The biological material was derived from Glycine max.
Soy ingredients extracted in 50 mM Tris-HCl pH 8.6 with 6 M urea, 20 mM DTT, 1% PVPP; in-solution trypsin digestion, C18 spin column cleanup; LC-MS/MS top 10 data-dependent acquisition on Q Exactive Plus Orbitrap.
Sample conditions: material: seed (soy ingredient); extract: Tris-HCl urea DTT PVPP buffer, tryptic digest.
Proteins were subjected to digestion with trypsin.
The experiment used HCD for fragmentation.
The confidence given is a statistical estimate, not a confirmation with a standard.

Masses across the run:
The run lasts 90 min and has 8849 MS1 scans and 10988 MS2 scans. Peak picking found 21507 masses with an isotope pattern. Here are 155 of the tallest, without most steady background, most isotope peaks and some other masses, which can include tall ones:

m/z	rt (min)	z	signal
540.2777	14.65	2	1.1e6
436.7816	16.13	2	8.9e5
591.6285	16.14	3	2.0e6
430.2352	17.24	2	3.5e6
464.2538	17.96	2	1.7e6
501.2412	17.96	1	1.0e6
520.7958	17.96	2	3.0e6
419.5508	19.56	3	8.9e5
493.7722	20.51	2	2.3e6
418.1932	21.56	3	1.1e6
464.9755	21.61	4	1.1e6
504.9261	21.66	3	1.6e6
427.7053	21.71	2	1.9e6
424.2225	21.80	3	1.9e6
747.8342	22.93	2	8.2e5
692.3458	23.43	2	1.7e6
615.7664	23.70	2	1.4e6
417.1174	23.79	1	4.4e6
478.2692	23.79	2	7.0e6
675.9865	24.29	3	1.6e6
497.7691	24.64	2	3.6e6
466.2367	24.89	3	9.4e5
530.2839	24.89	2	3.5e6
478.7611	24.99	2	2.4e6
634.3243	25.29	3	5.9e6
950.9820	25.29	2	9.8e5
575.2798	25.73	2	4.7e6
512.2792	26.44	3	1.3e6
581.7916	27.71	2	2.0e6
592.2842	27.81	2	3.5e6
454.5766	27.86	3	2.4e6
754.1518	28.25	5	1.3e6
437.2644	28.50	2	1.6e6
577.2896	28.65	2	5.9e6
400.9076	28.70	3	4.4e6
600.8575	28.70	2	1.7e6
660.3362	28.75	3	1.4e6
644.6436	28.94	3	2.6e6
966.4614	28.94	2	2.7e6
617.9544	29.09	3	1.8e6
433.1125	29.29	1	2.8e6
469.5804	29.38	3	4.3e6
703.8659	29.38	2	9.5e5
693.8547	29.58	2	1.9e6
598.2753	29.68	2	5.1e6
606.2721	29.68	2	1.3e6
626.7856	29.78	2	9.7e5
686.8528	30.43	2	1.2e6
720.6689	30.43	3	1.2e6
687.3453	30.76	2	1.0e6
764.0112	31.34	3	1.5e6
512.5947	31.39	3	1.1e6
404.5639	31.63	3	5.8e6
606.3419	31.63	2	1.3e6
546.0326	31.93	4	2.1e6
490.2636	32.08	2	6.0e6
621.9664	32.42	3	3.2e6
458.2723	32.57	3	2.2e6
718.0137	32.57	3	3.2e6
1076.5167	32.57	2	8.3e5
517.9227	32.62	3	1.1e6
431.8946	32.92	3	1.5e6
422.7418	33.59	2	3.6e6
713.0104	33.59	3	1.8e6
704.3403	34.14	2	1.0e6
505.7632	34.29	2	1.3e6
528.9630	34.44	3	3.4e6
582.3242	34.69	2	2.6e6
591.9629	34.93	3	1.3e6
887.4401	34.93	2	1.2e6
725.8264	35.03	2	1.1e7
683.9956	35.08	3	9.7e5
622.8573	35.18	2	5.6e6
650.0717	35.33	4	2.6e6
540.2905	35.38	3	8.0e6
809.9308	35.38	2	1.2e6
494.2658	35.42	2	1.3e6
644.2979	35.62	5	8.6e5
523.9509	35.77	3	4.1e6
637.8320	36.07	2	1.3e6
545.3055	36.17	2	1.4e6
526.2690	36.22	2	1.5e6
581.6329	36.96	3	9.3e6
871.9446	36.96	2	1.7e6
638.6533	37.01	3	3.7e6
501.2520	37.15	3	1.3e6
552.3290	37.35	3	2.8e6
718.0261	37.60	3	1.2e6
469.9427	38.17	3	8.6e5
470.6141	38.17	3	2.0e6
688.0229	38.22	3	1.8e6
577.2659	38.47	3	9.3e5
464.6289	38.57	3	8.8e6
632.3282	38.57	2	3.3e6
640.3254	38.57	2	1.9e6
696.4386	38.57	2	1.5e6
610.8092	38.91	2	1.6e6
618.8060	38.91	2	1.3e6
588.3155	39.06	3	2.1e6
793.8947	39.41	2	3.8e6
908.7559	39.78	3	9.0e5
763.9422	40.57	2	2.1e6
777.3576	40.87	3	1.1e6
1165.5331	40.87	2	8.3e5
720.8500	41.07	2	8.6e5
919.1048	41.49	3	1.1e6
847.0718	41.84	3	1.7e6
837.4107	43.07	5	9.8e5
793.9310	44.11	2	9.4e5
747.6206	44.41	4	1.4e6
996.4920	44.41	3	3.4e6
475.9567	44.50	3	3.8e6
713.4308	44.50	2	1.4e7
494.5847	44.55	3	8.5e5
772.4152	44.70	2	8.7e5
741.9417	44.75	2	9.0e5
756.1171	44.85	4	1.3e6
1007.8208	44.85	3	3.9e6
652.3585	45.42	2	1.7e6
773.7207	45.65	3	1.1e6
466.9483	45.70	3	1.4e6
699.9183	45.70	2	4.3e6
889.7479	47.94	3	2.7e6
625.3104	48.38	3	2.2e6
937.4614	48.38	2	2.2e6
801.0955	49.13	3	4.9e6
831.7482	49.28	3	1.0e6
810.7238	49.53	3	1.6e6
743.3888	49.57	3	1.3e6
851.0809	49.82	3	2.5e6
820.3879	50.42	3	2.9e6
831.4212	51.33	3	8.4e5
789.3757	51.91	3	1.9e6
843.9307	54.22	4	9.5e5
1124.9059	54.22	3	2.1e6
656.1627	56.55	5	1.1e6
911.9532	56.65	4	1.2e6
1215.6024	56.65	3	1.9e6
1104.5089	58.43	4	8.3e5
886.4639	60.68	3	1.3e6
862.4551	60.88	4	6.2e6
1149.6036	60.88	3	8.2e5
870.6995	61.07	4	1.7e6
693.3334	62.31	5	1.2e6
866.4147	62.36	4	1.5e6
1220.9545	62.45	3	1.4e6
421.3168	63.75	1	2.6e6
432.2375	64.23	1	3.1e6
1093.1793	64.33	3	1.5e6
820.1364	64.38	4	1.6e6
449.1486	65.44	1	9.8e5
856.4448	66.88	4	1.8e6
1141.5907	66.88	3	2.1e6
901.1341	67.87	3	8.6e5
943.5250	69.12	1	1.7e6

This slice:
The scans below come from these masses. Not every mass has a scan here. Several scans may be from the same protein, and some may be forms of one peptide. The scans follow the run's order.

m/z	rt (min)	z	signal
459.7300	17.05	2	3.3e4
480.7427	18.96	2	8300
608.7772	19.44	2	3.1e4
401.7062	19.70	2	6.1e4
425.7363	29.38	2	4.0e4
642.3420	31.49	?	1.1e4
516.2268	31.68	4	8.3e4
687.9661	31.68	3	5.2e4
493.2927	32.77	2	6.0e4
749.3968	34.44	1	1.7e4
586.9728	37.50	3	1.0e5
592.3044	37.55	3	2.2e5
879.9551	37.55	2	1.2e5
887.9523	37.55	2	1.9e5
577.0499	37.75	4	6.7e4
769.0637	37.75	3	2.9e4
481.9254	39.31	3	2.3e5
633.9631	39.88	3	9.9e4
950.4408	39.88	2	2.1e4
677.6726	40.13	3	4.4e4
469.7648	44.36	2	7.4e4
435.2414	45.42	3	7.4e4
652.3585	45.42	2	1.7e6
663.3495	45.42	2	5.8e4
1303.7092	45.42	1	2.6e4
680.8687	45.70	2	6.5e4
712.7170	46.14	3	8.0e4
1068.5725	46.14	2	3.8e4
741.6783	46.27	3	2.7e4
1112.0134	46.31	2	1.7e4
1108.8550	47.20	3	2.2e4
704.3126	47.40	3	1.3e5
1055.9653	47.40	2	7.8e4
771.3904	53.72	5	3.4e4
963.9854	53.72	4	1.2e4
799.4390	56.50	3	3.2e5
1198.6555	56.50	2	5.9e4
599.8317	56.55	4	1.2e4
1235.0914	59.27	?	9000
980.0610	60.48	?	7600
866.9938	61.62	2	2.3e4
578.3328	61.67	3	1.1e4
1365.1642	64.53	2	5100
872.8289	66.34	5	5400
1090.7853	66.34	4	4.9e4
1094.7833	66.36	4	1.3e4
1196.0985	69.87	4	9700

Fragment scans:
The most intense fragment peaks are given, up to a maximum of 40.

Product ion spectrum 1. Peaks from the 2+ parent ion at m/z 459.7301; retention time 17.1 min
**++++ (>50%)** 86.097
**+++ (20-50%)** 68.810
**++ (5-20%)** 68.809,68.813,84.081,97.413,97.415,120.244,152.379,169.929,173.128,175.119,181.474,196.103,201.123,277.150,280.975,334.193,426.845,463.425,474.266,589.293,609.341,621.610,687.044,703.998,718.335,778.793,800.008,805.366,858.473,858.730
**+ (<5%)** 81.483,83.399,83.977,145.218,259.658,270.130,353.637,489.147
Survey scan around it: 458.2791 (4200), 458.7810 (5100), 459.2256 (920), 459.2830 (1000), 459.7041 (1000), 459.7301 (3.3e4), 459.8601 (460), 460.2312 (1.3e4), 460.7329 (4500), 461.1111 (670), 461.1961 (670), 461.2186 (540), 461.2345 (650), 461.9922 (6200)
ID: LSEDEAVR (confidence 0.99)
Marked peaks: 175.119 [y1+] | 474.266 [y4+] | 589.293 [y5+] | 718.335 [y6+] | 805.366 [y7+] | 201.123 [b2+] | 173.128 [a2+] | 86.097 [Imm-L/I]

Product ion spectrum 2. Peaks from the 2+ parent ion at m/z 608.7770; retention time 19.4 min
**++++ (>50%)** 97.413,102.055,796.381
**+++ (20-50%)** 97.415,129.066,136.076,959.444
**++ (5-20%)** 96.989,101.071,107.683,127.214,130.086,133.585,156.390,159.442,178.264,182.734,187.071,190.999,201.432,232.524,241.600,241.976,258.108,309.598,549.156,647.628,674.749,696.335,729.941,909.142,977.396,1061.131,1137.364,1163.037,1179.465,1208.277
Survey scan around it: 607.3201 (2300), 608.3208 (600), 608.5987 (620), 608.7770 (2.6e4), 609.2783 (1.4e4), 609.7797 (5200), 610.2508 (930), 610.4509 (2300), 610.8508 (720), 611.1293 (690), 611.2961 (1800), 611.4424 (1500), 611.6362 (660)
ID: AGEYTDYAAQK (confidence 0.90)
Marked peaks: 796.381 [y7+] | 959.444 [y8+] | 129.066 [b2+] | 258.108 [b3+] | 130.086 [y1-NH3+] | 101.071 [a2+] | 102.055 [Imm-E] | 136.076 [Imm-Y]

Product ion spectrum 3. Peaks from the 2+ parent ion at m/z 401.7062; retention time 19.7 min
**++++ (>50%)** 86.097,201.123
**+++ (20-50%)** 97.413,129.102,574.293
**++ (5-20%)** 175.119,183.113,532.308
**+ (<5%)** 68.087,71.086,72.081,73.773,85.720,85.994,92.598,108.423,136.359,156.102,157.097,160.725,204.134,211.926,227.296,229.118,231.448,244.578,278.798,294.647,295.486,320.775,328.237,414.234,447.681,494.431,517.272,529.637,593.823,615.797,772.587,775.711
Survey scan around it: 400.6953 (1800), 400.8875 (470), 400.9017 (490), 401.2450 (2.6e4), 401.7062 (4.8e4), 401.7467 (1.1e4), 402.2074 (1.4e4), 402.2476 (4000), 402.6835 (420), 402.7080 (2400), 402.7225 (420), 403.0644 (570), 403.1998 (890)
ID: DIGDINR (confidence 0.75)
Marked peaks: 175.119 [y1+] | 517.272 [y4+] | 574.293 [y5+] | 229.118 [b2+] | 201.123 [a2+] | 86.097 [Imm-L/I]

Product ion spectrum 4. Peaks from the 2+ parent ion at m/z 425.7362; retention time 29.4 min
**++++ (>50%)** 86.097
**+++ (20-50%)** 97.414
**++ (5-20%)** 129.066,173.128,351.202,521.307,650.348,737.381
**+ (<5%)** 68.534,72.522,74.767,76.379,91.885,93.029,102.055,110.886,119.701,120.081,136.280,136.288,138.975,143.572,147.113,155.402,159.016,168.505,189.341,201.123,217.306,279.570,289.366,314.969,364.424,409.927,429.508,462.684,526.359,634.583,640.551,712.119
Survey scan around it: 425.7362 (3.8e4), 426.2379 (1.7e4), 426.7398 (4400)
ID: LSEGLGFK (confidence 0.65) / LSDAIGFK (confidence 0.30)
Marked peaks under the best match: 147.113 [y1+] | 351.202 [y3+] | 521.307 [y5+] | 650.348 [y6+] | 737.381 [y7+] | 201.123 [b2+] | 173.128 [a2+] | 86.097 [Imm-L/I] | 102.055 [Imm-E] | 120.081 [Imm-F]

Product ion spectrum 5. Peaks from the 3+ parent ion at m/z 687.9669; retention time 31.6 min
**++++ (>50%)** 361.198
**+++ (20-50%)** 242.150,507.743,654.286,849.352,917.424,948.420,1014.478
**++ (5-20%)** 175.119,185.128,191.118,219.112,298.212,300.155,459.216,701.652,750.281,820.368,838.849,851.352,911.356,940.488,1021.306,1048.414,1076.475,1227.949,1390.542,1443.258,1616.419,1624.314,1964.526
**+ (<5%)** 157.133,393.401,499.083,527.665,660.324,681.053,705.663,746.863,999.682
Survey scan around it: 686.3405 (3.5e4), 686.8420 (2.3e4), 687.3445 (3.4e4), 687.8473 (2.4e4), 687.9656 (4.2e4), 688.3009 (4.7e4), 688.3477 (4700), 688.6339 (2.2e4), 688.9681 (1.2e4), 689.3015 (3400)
ID: KEQYSC(cam)DHPPASWDWR (confidence 0.90)
Marked peaks: 175.119 [y1+] | 361.198 [y2+] | 820.368 [y6+] | 917.424 [y7+] | 459.216 [y7++] | 1014.478 [y8+] | 507.743 [y8++] | 838.849 [y13++] | 911.356 [b7+] | 1048.414 [b8+] | 851.352 [b14++] | 654.286 [int. PPASWD]

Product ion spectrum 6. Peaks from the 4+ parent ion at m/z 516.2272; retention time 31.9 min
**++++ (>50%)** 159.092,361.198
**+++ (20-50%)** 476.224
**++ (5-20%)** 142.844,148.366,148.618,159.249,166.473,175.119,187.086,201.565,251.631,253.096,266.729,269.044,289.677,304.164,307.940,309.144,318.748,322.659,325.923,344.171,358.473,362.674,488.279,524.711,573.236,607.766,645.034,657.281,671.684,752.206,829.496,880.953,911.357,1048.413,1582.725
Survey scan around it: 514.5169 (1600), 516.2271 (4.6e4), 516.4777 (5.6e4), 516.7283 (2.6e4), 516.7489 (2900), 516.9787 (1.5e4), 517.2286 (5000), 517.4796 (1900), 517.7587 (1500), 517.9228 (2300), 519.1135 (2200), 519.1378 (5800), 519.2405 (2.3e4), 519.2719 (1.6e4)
Same neutral mass as scan 5, in a different charge state and at about the same time. Shared peaks include that scan's b7+, b8+, y1+ and y2+.
ID: KEQYSC(cam)DHPPASWDWR (confidence 0.90)
Marked peaks: 175.119 [y1+] | 361.198 [y2+] | 476.224 [y3+] | 911.357 [b7+] | 1048.413 [b8+] | 524.711 [b8++] | 573.236 [b9++] | 657.281 [b11++] | 344.171 [y2-NH3+] | 159.092 [Imm-W]

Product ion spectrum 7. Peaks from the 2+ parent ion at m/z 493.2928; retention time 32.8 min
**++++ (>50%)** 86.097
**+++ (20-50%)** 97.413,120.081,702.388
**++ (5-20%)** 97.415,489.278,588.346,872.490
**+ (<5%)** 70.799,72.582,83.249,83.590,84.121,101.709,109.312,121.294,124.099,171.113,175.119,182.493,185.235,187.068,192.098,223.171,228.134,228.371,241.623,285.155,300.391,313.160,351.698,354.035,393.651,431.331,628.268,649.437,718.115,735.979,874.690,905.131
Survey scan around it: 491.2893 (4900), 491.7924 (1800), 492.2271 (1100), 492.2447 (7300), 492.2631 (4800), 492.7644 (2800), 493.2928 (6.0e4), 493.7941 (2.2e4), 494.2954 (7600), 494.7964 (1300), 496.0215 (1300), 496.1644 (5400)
ID: IGINVNSIR (confidence 0.99)
Marked peaks: 175.119 [y1+] | 489.278 [y4+] | 588.346 [y5+] | 702.388 [y6+] | 351.698 [y6++] | 872.490 [y8+] | 171.113 [b2+] | 228.134 [int. IN] | 285.155 [int. GIN] | 86.097 [Imm-L/I]

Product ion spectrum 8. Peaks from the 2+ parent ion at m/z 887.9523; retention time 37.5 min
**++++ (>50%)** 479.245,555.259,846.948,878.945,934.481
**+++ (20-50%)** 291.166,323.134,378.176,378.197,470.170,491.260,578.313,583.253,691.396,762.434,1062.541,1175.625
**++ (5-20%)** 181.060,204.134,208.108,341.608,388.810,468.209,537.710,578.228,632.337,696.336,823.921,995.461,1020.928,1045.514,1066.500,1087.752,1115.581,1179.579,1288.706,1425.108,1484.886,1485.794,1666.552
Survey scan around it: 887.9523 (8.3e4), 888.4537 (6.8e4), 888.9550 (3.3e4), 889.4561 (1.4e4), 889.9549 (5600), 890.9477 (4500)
ID: QPNM(ox)ILQGDAIVTSSGK (confidence 0.99)
Marked peaks: 204.134 [y2+] | 291.166 [y3+] | 378.197 [y4+] | 479.245 [y5+] | 578.313 [y6+] | 691.396 [y7+] | 762.434 [y8+] | 934.481 [y10+] | 1062.541 [y11+] | 1175.625 [y12+] | 1288.706 [y13+] | 823.921 [y16++] | 1045.514 [y11-NH3+] | 1485.794 [y15-CH4SO+] | 208.108 [b2-H2O+] | 323.134 [b3-NH3+] | 470.170 [b4-NH3+] | 583.253 [b5-NH3+] | 696.336 [b6-NH3+] | 995.461 [b9-H2O+] | 1066.500 [b10-H2O+] | 1179.579 [b11-H2O+] | 878.945 [parent-H2O++]

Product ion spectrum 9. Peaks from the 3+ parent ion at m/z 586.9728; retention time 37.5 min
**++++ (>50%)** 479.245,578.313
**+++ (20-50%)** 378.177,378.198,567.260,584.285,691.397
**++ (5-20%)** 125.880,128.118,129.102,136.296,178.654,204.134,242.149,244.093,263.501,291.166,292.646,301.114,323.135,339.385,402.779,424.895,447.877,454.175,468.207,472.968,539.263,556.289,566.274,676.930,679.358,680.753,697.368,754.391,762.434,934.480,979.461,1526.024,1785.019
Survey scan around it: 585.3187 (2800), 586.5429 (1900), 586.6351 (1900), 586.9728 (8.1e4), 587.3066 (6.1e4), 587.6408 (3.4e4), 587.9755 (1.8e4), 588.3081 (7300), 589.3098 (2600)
Against scan 8, the neutral mass is about 15.99 Da lighter. Shared peaks include that scan's y2+, y3+, y4+, y5+, y6+, y7+, y8+ and y10+.
ID: QPNMILQGDAIVTSSGK (confidence 0.99)
Marked peaks: 204.134 [y2+] | 291.166 [y3+] | 378.198 [y4+] | 479.245 [y5+] | 578.313 [y6+] | 691.397 [y7+] | 762.434 [y8+] | 934.480 [y10+] | 584.285 [b5+] | 697.368 [b6+] | 129.102 [y1-H2O+] | 323.135 [b3-NH3+] | 454.175 [b4-NH3+] | 566.274 [b5-H2O+] | 567.260 [b5-NH3+] | 679.358 [b6-H2O+] | 979.461 [b9-H2O+] | 556.289 [a5+] | 242.149 [int. LQ] | 244.093 [int. GDA] | 301.114 [int. QGD]

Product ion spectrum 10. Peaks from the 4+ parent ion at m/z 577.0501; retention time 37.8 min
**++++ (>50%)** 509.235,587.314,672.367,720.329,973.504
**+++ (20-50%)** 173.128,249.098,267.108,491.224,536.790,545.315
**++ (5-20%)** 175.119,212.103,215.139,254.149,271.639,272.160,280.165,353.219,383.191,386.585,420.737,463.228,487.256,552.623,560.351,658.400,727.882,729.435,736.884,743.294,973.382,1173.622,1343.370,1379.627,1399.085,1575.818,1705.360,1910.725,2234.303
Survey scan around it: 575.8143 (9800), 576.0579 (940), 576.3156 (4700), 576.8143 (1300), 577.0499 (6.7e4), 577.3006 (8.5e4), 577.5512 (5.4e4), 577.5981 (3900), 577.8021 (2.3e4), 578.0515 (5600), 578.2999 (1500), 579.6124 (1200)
ID: EHLEPNLEGLTVDEAIQNKR (confidence 0.99)
Marked peaks: 175.119 [y1+] | 545.315 [y4+] | 658.400 [y5+] | 729.435 [y6+] | 973.504 [y8+] | 487.256 [y8++] | 536.790 [y9++] | 1173.622 [y10+] | 587.314 [y10++] | 672.367 [y12++] | 736.884 [y13++] | 267.108 [b2+] | 509.235 [b4+] | 720.329 [b6+] | 420.737 [y7-H2O++] | 727.882 [y13-H2O++] | 249.098 [b2-H2O+] | 491.224 [b4-H2O+] | 212.103 [int. PN] | 215.139 [int. LT] | 254.149 [int. GLT-H2O] | 272.160 [int. GLT]

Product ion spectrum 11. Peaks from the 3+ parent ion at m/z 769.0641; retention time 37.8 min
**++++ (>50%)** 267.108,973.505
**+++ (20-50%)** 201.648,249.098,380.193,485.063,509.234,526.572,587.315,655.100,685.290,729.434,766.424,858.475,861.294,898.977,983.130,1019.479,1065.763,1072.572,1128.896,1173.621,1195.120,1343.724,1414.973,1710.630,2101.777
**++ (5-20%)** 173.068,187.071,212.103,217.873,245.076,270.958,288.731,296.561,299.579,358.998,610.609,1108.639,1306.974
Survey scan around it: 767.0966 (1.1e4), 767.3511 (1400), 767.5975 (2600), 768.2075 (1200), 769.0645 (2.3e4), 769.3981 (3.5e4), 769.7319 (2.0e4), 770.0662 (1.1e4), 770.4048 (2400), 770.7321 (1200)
Same neutral mass as scan 10, in a different charge state and at about the same time. Shared peaks include that scan's b2+, b4+, y6+, y8+, y10+ and y10++.
ID: EHLEPNLEGLTVDEAIQNKR (confidence 0.99)
Marked peaks: 729.434 [y6+] | 858.475 [y7+] | 973.505 [y8+] | 1072.572 [y9+] | 1173.621 [y10+] | 587.315 [y10++] | 1343.724 [y12+] | 898.977 [y16++] | 267.108 [b2+] | 380.193 [b3+] | 509.234 [b4+] | 1019.479 [b9+] | 249.098 [b2-H2O+] | 187.071 [int. EG] | 212.103 [int. PN] | 245.076 [int. DE]

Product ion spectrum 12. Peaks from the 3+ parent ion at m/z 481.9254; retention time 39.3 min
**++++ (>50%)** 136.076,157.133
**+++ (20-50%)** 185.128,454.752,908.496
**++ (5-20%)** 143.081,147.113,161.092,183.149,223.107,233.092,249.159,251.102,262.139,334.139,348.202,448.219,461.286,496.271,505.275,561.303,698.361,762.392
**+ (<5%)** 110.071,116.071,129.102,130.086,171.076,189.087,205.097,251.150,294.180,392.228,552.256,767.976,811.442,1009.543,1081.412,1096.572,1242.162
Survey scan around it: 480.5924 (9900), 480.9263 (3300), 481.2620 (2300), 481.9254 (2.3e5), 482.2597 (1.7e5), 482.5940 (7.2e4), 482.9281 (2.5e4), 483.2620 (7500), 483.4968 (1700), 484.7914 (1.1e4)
ID: ALYSTPIHIWDK (confidence 0.99)
Marked peaks: 147.113 [y1+] | 262.139 [y2+] | 448.219 [y3+] | 561.303 [y4+] | 698.361 [y5+] | 811.442 [y6+] | 908.496 [y7+] | 454.752 [y7++] | 1009.543 [y8+] | 505.275 [y8++] | 1096.572 [y9+] | 185.128 [b2+] | 129.102 [y1-H2O+] | 130.086 [y1-NH3+] | 496.271 [y8-H2O++] | 157.133 [a2+] | 161.092 [int. ST-CO] | 171.076 [int. ST-H2O] | 189.087 [int. ST] | 223.107 [int. YS-CO] | 233.092 [int. YS-H2O] | 251.102 [int. YS] | 251.150 [int. IH] | 348.202 [int. PIH] | 461.286 [int. PIHI] | 552.256 [int. HIWD] | 762.392 [int. PIHIWD] | 110.071 [Imm-H] | 136.076 [Imm-Y]

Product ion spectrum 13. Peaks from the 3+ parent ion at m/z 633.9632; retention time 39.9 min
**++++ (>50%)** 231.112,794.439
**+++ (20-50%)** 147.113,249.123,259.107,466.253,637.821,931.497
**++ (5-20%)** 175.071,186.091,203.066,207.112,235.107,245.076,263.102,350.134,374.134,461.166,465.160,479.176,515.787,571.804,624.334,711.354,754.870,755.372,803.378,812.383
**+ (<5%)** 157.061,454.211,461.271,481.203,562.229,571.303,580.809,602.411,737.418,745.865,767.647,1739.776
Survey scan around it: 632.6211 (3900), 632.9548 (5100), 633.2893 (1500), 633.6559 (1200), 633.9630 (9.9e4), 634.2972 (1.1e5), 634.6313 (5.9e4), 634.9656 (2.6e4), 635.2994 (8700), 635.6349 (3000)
ID: EFDSFDEVHGLYSGGIK (confidence 0.99)
Marked peaks: 147.113 [y1+] | 461.271 [y5+] | 624.334 [y6+] | 737.418 [y7+] | 794.439 [y8+] | 931.497 [y9+] | 466.253 [y9++] | 515.787 [y10++] | 637.821 [y12++] | 711.354 [y13++] | 754.870 [y14++] | 812.383 [y15++] | 479.176 [b4+] | 571.303 [y11-H2O++] | 745.865 [y14-H2O++] | 803.378 [y15-H2O++] | 259.107 [b2-H2O+] | 374.134 [b3-H2O+] | 461.166 [b4-H2O+] | 249.123 [a2+] | 175.071 [int. DS-CO] | 203.066 [int. DS] | 207.112 [int. SF-CO] | 235.107 [int. SF] | 245.076 [int. DE] | 263.102 [int. FD] | 350.134 [int. FDS] | 465.160 [int. DSFD] | 481.203 [int. DEVH] | 755.372 [y14++ isotope]

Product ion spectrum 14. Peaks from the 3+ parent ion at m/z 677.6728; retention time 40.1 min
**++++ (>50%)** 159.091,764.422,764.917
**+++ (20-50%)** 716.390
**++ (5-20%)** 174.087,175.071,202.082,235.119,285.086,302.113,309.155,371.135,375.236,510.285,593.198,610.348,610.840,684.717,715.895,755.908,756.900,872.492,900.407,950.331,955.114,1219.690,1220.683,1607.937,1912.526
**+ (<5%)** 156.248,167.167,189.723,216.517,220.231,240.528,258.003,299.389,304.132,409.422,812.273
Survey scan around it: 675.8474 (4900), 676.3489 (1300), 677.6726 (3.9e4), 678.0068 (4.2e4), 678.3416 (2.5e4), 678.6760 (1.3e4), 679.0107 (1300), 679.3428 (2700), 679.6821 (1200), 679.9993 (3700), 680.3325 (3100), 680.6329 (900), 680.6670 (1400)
ID: NSWDPPN(deam)PHIGINVNSIR (confidence 0.40)
Marked peaks: 375.236 [y3+] | 872.492 [y8+] | 1219.690 [y11+] | 610.348 [y11++] | 716.390 [y13++] | 764.917 [y14++] | 202.082 [b2+] | 755.908 [y14-H2O++] | 371.135 [b3-NH3+] | 174.087 [a2+] | 235.119 [int. PH] | 302.113 [int. WD] | 159.091 [Imm-W] | 1220.683 [y11+ isotope]

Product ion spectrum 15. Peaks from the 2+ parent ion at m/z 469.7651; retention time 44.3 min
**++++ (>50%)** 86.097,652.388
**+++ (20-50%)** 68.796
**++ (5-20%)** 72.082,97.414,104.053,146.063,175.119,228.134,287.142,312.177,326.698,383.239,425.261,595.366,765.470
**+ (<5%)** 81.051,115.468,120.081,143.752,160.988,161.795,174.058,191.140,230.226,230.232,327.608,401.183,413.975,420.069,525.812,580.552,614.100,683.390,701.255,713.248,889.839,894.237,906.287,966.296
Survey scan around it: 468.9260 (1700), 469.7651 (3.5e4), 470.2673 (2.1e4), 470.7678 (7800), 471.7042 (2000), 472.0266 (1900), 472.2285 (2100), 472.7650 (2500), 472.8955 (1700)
ID: (ac)-MLGGLLHR (confidence 0.99)
Marked peaks: 175.119 [y1+] | 312.177 [y2+] | 425.261 [y3+] | 595.366 [y5+] | 652.388 [y6+] | 326.698 [y6++] | 765.470 [y7+] | 383.239 [y7++] | 174.058 [b1+] | 287.142 [b2+] | 401.183 [b4+] | 146.063 [a1+] | 228.134 [int. LGG] | 86.097 [Imm-L/I] | 104.053 [Imm-M]

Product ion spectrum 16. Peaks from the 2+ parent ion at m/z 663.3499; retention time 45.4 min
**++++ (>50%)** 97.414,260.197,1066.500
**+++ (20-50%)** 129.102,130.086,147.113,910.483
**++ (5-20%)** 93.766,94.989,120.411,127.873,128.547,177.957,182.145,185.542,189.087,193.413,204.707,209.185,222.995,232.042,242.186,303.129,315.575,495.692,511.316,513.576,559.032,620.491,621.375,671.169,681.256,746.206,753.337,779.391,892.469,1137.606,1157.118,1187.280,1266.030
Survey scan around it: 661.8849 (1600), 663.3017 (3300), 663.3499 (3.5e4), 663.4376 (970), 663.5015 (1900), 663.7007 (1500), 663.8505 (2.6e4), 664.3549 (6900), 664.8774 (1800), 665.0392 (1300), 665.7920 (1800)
ID: TSNILSDVVDLK with a sodium ion in place of a proton (+21.982 Da); the site is not settled (confidence 0.90)
Marked peaks: 147.113 [y1+] | 260.197 [y2+] | 910.483 [y8+] | 1137.606 [y10+] | 189.087 [b2+] | 303.129 [b3+] | 753.337 [b7+] | 1066.500 [b10+] | 129.102 [y1-H2O+] | 130.086 [y1-NH3+] | 242.186 [y2-H2O+] | 779.391 [y7-H2O+] | 892.469 [y8-H2O+]

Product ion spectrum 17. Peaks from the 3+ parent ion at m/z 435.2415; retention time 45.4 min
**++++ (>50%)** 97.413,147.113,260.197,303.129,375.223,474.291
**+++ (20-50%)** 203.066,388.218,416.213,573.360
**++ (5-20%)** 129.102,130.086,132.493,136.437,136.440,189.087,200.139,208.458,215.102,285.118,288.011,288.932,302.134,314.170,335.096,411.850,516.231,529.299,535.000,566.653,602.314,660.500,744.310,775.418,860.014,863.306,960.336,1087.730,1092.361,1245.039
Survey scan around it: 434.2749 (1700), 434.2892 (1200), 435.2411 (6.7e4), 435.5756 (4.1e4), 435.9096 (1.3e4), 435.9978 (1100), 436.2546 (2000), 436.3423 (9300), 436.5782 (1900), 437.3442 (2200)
Against scan 16, the neutral mass is about 21.98 Da lighter. Recurring here: scan 16's b2+, b3+, y1+ and y2+.
ID: TSNILSDVVDLK (confidence 0.99)
Marked peaks: 147.113 [y1+] | 260.197 [y2+] | 375.223 [y3+] | 474.291 [y4+] | 573.360 [y5+] | 775.418 [y7+] | 189.087 [b2+] | 303.129 [b3+] | 416.213 [b4+] | 529.299 [b5+] | 129.102 [y1-H2O+] | 130.086 [y1-NH3+] | 285.118 [b3-H2O+] | 388.218 [a4+] | 203.066 [int. SD] | 215.102 [int. DV] | 302.134 [int. SDV] | 314.170 [int. DVV]

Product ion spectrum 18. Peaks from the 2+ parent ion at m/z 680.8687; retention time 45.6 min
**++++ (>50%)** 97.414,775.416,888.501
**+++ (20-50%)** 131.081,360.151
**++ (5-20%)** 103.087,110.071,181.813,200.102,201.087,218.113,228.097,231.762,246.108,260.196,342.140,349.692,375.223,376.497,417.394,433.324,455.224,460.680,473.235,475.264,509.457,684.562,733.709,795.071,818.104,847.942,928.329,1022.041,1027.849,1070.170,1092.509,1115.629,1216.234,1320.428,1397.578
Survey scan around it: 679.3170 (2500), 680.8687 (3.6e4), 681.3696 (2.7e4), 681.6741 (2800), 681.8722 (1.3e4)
Against scan 17, the neutral mass is about 57.02 Da heavier. Recurring here: scan 17's y2+, y3+ and y7+. Shifted by that mass: that scan's b2+ to 246.108, b3+ to 360.151, b4+ to 473.235.
ID: (cam)-TSNILSDVVDLK (confidence 0.65)
Marked peaks: 260.196 [y2+] | 375.223 [y3+] | 775.416 [y7+] | 888.501 [y8+] | 1115.629 [y10+] | 246.108 [b2+] | 360.151 [b3+] | 473.235 [b4+] | 228.097 [b2-H2O+] | 342.140 [b3-H2O+] | 455.224 [b4-H2O+] | 131.081 [a1+] | 218.113 [a2+]

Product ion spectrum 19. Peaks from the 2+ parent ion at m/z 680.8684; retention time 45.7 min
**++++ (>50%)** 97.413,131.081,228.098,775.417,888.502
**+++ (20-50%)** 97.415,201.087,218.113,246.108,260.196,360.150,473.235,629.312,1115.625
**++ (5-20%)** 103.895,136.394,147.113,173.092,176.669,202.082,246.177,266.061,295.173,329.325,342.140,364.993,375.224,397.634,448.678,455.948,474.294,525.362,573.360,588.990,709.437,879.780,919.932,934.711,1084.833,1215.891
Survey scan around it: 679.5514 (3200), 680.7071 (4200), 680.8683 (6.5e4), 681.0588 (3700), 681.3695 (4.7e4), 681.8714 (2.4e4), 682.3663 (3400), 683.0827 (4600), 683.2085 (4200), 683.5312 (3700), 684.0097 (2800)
Relative to scan 17, the neutral mass is about 57.02 Da heavier. Recurring here: scan 17's y1+, y2+, y3+, y4+, y5+ and y7+. Moved by the same mass: that scan's b2+ to 246.108, b3+ to 360.150, b4+ to 473.235.
ID: (cam)-TSNILSDVVDLK (confidence 0.70)
Marked peaks: 147.113 [y1+] | 260.196 [y2+] | 375.224 [y3+] | 474.294 [y4+] | 573.360 [y5+] | 775.417 [y7+] | 888.502 [y8+] | 1115.625 [y10+] | 246.108 [b2+] | 360.150 [b3+] | 473.235 [b4+] | 228.098 [b2-H2O+] | 342.140 [b3-H2O+] | 131.081 [a1+] | 218.113 [a2+] | 202.082 [int. SN]

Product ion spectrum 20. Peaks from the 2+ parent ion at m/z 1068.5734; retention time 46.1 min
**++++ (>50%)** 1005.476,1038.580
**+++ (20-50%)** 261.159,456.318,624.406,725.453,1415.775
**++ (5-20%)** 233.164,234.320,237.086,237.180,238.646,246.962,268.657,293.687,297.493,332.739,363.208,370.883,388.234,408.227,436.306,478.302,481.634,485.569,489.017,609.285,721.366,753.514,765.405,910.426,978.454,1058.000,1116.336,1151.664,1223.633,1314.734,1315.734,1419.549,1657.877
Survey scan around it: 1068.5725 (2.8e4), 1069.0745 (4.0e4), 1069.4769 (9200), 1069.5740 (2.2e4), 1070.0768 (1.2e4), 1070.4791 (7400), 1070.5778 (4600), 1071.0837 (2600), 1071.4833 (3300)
ID: IFFANQTYLPSETPAPLVK (confidence 0.99)
Marked peaks: 456.318 [y4+] | 624.406 [y6+] | 725.453 [y7+] | 1038.580 [y10+] | 1151.664 [y11+] | 1314.734 [y12+] | 1415.775 [y13+] | 1657.877 [y15+] | 261.159 [b2+] | 408.227 [b3+] | 721.366 [b6+] | 233.164 [a2+] | 478.302 [int. PAPLV] | 1315.734 [y12+ isotope]

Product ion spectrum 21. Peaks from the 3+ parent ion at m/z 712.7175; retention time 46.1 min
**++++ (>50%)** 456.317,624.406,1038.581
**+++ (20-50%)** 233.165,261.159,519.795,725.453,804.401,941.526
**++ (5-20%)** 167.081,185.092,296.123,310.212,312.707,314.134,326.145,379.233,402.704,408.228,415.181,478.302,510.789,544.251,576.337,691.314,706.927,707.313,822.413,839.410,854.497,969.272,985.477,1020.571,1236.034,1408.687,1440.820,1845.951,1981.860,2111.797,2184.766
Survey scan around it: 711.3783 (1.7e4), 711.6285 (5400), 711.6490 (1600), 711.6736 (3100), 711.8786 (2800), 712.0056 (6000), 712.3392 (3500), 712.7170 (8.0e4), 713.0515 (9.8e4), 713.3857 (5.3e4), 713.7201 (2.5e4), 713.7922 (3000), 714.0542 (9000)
Same neutral mass as scan 20, at another charge and at about the same time. Shared peaks include scan 20's b2+, b3+, y4+, y6+, y7+ and y10+.
ID: IFFANQTYLPSETPAPLVK (confidence 0.99)
Marked peaks: 456.317 [y4+] | 624.406 [y6+] | 312.707 [y6++] | 725.453 [y7+] | 854.497 [y8+] | 941.526 [y9+] | 1038.581 [y10+] | 519.795 [y10++] | 576.337 [y11++] | 261.159 [b2+] | 408.228 [b3+] | 822.413 [b7+] | 985.477 [b8+] | 1020.571 [y10-H2O+] | 510.789 [y10-H2O++] | 804.401 [b7-H2O+] | 233.165 [a2+] | 167.081 [int. PS-H2O] | 185.092 [int. PS] | 296.123 [int. PSE-H2O] | 310.212 [int. PLV] | 314.134 [int. PSE] | 379.233 [int. PAPL] | 415.181 [int. PSET] | 478.302 [int. PAPLV]

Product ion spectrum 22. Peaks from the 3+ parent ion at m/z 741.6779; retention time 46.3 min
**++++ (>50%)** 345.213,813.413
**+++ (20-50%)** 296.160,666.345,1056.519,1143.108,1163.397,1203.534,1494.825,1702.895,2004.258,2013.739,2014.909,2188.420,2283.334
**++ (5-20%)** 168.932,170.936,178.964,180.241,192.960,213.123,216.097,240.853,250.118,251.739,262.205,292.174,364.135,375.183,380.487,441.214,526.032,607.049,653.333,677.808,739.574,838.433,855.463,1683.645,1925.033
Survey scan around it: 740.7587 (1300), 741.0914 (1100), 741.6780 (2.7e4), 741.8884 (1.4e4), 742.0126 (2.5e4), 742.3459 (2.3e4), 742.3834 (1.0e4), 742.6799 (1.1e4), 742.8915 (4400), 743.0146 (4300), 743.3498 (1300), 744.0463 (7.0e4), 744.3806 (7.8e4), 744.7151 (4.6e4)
ID: NTGNLLGVC(cam)GM(ox)NYFASYPTK (confidence 0.60)
Marked peaks: 345.213 [y3+] | 666.345 [y6+] | 813.413 [y7+] | 216.097 [b2+] | 653.333 [b7-NH3+]

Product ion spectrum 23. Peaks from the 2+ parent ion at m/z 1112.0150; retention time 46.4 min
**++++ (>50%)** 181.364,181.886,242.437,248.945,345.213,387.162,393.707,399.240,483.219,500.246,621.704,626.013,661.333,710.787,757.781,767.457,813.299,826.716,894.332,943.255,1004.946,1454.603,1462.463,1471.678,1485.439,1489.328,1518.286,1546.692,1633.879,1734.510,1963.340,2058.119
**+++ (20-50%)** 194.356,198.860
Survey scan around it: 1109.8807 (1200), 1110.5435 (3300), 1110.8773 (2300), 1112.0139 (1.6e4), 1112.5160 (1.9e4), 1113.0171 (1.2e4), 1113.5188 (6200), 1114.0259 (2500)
ID: NTGNLLGVC(cam)GM(ox)NYFASYPTK (confidence 0.60)
Marked peaks: 345.213 [y3+] | 1454.603 [y12+] | 387.162 [b4+] | 500.246 [b5+] | 1546.692 [y14-CH4SO+] | 483.219 [b5-NH3+]

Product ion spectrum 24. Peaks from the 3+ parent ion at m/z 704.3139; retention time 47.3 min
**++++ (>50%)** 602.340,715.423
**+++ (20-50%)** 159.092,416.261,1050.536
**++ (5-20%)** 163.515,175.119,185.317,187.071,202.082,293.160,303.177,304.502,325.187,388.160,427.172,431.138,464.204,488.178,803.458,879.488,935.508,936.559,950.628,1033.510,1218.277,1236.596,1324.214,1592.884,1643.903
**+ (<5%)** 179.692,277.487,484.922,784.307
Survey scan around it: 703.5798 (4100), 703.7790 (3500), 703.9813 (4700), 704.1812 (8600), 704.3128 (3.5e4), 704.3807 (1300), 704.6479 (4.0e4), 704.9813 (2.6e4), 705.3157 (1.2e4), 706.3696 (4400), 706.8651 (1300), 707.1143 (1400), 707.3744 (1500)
ID: NSWGEDWGEDGYIWIQR (confidence 0.99)
Marked peaks: 175.119 [y1+] | 303.177 [y2+] | 416.261 [y3+] | 602.340 [y4+] | 715.423 [y5+] | 935.508 [y7+] | 1050.536 [y8+] | 1236.596 [y10+] | 202.082 [b2+] | 388.160 [b3+] | 293.160 [y4-NH3++] | 1033.510 [y8-NH3+] | 427.172 [b4-H2O+] | 187.071 [int. GE] | 488.178 [int. WGED] | 159.092 [Imm-W]

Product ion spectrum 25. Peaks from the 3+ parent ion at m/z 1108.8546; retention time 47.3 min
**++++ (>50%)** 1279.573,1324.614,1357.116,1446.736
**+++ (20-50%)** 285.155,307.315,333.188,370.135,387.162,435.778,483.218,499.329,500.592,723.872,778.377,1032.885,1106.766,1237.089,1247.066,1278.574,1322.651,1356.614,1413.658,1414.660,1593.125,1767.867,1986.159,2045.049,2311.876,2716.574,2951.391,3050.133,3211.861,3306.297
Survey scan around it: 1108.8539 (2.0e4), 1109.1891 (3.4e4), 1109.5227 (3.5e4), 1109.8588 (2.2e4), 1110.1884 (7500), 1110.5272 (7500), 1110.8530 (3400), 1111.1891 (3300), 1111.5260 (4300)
ID: NTGNLLGVC(cam)GM(ox)NYFASYPTKEESETLVSAR (confidence 0.60)
Marked peaks: 333.188 [y3+] | 1446.736 [y13+] | 723.872 [y13++] | 1767.867 [y16+] | 1278.574 [y22++] | 1356.614 [y24++] | 387.162 [b4+] | 1324.614 [y24-CH4SO++] | 370.135 [b4-NH3+] | 483.218 [b5-NH3+] | 285.155 [int. GNL] | 1357.116 [y24++ isotope]

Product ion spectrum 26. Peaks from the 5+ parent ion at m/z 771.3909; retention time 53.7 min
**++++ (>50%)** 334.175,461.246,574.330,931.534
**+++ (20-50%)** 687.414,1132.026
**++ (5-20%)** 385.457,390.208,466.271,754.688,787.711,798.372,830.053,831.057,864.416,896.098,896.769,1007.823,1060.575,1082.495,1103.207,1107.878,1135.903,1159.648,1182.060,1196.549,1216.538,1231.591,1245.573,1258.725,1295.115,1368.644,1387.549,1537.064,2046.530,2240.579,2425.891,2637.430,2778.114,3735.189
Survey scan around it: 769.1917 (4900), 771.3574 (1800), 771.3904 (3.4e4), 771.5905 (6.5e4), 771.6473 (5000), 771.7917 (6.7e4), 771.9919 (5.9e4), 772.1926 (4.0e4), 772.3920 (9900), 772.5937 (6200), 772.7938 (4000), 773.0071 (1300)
ID: AYVVVNDSC(cam)YHQLVSHWLNTHAVVEPFIIATNR (confidence 0.90)
Marked peaks: 390.208 [y3+] | 461.246 [y4+] | 574.330 [y5+] | 687.414 [y6+] | 931.534 [y8+] | 466.271 [y8++] | 1060.575 [y9+] | 1159.648 [y10+] | 1107.878 [y28+++] | 334.175 [b3+]

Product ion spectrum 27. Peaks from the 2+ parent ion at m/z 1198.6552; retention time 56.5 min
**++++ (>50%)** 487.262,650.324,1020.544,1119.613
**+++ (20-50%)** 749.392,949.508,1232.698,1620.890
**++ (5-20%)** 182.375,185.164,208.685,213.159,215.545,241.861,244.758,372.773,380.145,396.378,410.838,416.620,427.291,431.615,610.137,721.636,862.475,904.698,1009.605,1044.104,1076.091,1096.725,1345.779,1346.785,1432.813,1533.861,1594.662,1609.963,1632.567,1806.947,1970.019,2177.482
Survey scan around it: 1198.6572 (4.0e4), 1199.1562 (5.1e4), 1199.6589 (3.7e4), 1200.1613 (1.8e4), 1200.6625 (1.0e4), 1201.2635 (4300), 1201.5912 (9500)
ID: VLITYDASTSLLVASLVYPSQR (confidence 0.99)
Marked peaks: 487.262 [y4+] | 650.324 [y5+] | 749.392 [y6+] | 862.475 [y7+] | 949.508 [y8+] | 1020.544 [y9+] | 1119.613 [y10+] | 1232.698 [y11+] | 1345.779 [y12+] | 1432.813 [y13+] | 1533.861 [y14+] | 1620.890 [y15+] | 1806.947 [y17+] | 1970.019 [y18+] | 213.159 [b2+] | 427.291 [b4+] | 185.164 [a2+] | 380.145 [int. TYD] | 1346.785 [y12+ isotope]

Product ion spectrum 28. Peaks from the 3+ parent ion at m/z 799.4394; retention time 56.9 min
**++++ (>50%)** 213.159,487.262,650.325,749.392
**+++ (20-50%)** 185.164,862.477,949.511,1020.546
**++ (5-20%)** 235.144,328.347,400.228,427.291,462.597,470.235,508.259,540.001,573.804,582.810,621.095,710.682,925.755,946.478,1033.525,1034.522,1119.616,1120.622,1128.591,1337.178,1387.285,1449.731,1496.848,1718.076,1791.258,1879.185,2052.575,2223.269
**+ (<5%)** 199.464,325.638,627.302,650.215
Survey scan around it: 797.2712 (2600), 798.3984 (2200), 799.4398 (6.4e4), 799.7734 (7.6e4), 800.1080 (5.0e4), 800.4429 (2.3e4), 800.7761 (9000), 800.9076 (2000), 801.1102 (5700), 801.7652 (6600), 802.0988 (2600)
Same neutral mass as scan 27, in a different charge state and at about the same time. The peaks in common include scan 27's b4+, y4+, y5+, y6+, y7+, y8+, y9+ and y10+.
ID: VLITYDASTSLLVASLVYPSQR (confidence 0.90)
Marked peaks: 487.262 [y4+] | 650.325 [y5+] | 749.392 [y6+] | 862.477 [y7+] | 949.511 [y8+] | 1020.546 [y9+] | 1119.616 [y10+] | 213.159 [b2+] | 427.291 [b4+] | 470.235 [y4-NH3+] | 1033.525 [b10-H2O+] | 185.164 [a2+] | 1120.622 [y10+ isotope]

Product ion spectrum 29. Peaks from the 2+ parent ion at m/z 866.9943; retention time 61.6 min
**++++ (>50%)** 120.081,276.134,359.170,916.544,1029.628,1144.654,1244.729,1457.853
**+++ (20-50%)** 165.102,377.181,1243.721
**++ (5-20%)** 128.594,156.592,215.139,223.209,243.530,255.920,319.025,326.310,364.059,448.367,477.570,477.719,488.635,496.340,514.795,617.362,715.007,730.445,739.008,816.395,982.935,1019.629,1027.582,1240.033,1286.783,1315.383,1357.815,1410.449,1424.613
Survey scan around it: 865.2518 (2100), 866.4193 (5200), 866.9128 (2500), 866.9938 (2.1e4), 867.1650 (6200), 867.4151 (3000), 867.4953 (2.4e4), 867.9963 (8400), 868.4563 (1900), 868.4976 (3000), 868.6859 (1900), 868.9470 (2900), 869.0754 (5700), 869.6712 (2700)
ID: FQTLVDLSVIEILSR (confidence 0.99)
Marked peaks: 617.362 [y5+] | 730.445 [y6+] | 916.544 [y8+] | 1029.628 [y9+] | 1144.654 [y10+] | 1243.721 [y11+] | 1457.853 [y13+] | 276.134 [b2+] | 377.181 [b3+] | 359.170 [b3-H2O+] | 215.139 [int. TL] | 120.081 [Imm-F]

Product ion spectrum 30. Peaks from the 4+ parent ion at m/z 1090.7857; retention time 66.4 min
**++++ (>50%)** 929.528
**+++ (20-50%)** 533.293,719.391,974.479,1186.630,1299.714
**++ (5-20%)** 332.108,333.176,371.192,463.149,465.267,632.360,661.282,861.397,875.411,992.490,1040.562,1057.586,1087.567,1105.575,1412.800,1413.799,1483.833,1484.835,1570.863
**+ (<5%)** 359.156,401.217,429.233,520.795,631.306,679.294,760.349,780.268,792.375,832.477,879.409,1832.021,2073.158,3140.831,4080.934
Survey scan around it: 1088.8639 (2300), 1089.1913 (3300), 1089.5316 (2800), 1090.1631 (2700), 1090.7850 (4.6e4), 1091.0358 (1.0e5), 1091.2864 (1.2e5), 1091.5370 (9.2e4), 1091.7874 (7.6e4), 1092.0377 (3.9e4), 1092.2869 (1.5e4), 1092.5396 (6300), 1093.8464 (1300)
ID: VTIDGYETLIMSDESTESETEQAFLSAILEQPISVSIDAK (confidence 0.90)
Marked peaks: 333.176 [y3+] | 533.293 [y5+] | 632.360 [y6+] | 719.391 [y7+] | 832.477 [y8+] | 929.528 [y9+] | 465.267 [y9++] | 1057.586 [y10+] | 1186.630 [y11+] | 1299.714 [y12+] | 1412.800 [y13+] | 1483.833 [y14+] | 1570.863 [y15+] | 429.233 [b4+] | 879.409 [b8+] | 992.490 [b9+] | 1105.575 [b10+] | 1040.562 [y10-NH3+] | 631.306 [b6-H2O+] | 760.349 [b7-H2O+] | 861.397 [b8-H2O+] | 974.479 [b9-H2O+] | 1087.567 [b10-H2O+] | 332.108 [int. SDE] | 359.156 [int. TEQ] | 371.192 [int. LEQ] | 463.149 [int. MSDE] | 1413.799 [y13+ isotope] | 1484.835 [y14+ isotope]

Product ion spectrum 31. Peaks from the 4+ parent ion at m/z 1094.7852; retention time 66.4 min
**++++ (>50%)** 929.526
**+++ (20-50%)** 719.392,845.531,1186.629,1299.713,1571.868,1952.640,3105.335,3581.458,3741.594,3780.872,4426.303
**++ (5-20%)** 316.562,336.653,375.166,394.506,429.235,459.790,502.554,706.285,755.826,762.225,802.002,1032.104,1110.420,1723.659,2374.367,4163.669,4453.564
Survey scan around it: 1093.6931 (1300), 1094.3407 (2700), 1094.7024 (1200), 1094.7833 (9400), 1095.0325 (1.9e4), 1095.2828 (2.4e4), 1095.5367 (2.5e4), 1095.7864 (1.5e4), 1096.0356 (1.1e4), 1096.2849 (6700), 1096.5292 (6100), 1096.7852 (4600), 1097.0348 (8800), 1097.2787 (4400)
Relative to scan 30, this peptide measures about 16.00 Da heavier. Shared peaks include scan 30's b4+, y7+, y9+, y11+ and y12+.
ID: VTIDGYETLIM(ox)SDESTESETEQAFLSAILEQPISVSIDAK (confidence 0.60)
Marked peaks: 719.392 [y7+] | 929.526 [y9+] | 1186.629 [y11+] | 1299.713 [y12+] | 429.235 [b4+]

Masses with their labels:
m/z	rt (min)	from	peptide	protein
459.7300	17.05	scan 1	LSEDEAVR	PM28
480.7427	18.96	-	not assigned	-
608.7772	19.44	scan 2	AGEYTDYAAQK	pGmPM18
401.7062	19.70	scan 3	DIGDINR (uncertain)	pGmPM18, if the peptide is right
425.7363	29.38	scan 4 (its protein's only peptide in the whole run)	LSEGLGFK (uncertain)	PGMPM10, if the peptide is right (rests on one peptide)
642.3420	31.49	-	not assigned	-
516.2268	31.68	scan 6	KEQYSC(cam)DHPPASWDWR	P34 probable thiol protease (P22895)
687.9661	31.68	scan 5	KEQYSC(cam)DHPPASWDWR	P34 probable thiol protease (P22895)
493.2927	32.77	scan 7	IGINVNSIR	LE1
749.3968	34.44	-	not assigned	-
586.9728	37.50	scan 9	QPNMILQGDAIVTSSGK	LE1
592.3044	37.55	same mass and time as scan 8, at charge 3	QPNM(ox)ILQGDAIVTSSGK	LE1
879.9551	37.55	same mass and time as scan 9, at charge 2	QPNMILQGDAIVTSSGK	LE1
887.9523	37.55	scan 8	QPNM(ox)ILQGDAIVTSSGK	LE1
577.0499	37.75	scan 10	EHLEPNLEGLTVDEAIQNKR	LOX1.3
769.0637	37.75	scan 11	EHLEPNLEGLTVDEAIQNKR	LOX1.3
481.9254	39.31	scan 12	ALYSTPIHIWDK	LE1
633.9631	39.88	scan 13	EFDSFDEVHGLYSGGIK	LOX1.3
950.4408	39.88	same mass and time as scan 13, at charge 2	EFDSFDEVHGLYSGGIK	LOX1.3
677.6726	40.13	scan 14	NSWDPPN(deam)PHIGINVNSIR (only a guess)	LE1, if the peptide is right
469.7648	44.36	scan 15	(ac)-MLGGLLHR	LOX1.3
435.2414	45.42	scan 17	TSNILSDVVDLK	LE1
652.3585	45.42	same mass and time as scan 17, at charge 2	TSNILSDVVDLK	LE1
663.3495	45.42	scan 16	TSNILSDVVDLK with a sodium ion in place of a proton (+21.982 Da); the site is not settled	LE1
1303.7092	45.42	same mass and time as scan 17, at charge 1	TSNILSDVVDLK	LE1
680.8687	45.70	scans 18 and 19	(cam)-TSNILSDVVDLK (uncertain)	LE1, if the peptide is right
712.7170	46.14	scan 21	IFFANQTYLPSETPAPLVK	LOX1.3
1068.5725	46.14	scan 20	IFFANQTYLPSETPAPLVK	LOX1.3
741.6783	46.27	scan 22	NTGNLLGVC(cam)GM(ox)NYFASYPTK (uncertain)	P34 probable thiol protease (P22895), if the peptide is right
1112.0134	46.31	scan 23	NTGNLLGVC(cam)GM(ox)NYFASYPTK (uncertain)	P34 probable thiol protease (P22895), if the peptide is right
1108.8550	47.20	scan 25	NTGNLLGVC(cam)GM(ox)NYFASYPTKEESETLVSAR (uncertain)	P34 probable thiol protease (P22895), if the peptide is right
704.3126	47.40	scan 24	NSWGEDWGEDGYIWIQR	a variant or close relative of P34 probable thiol protease (P22895)
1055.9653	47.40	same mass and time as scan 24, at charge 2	NSWGEDWGEDGYIWIQR	a variant or close relative of P34 probable thiol protease (P22895)
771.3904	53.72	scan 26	AYVVVNDSC(cam)YHQLVSHWLNTHAVVEPFIIATNR	LOX1.3
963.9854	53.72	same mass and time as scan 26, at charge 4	AYVVVNDSC(cam)YHQLVSHWLNTHAVVEPFIIATNR	LOX1.3
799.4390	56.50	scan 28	VLITYDASTSLLVASLVYPSQR	LE1
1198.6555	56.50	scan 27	VLITYDASTSLLVASLVYPSQR	LE1
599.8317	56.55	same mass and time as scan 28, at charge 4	VLITYDASTSLLVASLVYPSQR	LE1
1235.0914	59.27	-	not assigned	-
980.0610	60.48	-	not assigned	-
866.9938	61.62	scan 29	FQTLVDLSVIEILSR	LOX1.2
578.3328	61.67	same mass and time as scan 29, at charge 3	FQTLVDLSVIEILSR	LOX1.2
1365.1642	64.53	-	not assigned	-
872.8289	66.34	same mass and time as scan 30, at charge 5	VTIDGYETLIMSDESTESETEQAFLSAILEQPISVSIDAK	P34 probable thiol protease (P22895)
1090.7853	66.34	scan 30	VTIDGYETLIMSDESTESETEQAFLSAILEQPISVSIDAK	P34 probable thiol protease (P22895)
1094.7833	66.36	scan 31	VTIDGYETLIM(ox)SDESTESETEQAFLSAILEQPISVSIDAK (uncertain)	P34 probable thiol protease (P22895), if the peptide is right
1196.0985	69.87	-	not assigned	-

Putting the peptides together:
- Scans 5, 6, 24 and 30: 3 peptides of P34 probable thiol protease (P22895) or of its close relatives. Scans 22, 23, 25 and 31 may belong here too.
- Scans 7, 8, 9, 12, 16, 17, 27 and 28: 5 peptides of Lectin (LE1, P05046). These scans cover residues 47-63, 83-94, 171-179 and 196-229 of its 285 residues. Scans 14, 18 and 19 may belong here too.
- Scans 10, 11, 13, 15, 20, 21 and 26: 5 peptides of Seed linoleate 9S-lipoxygenase-3 (LOX1.3, P09186). These scans cover residues 1-8, 160-178, 300-316, 404-423 and 503-535 of its 857 residues.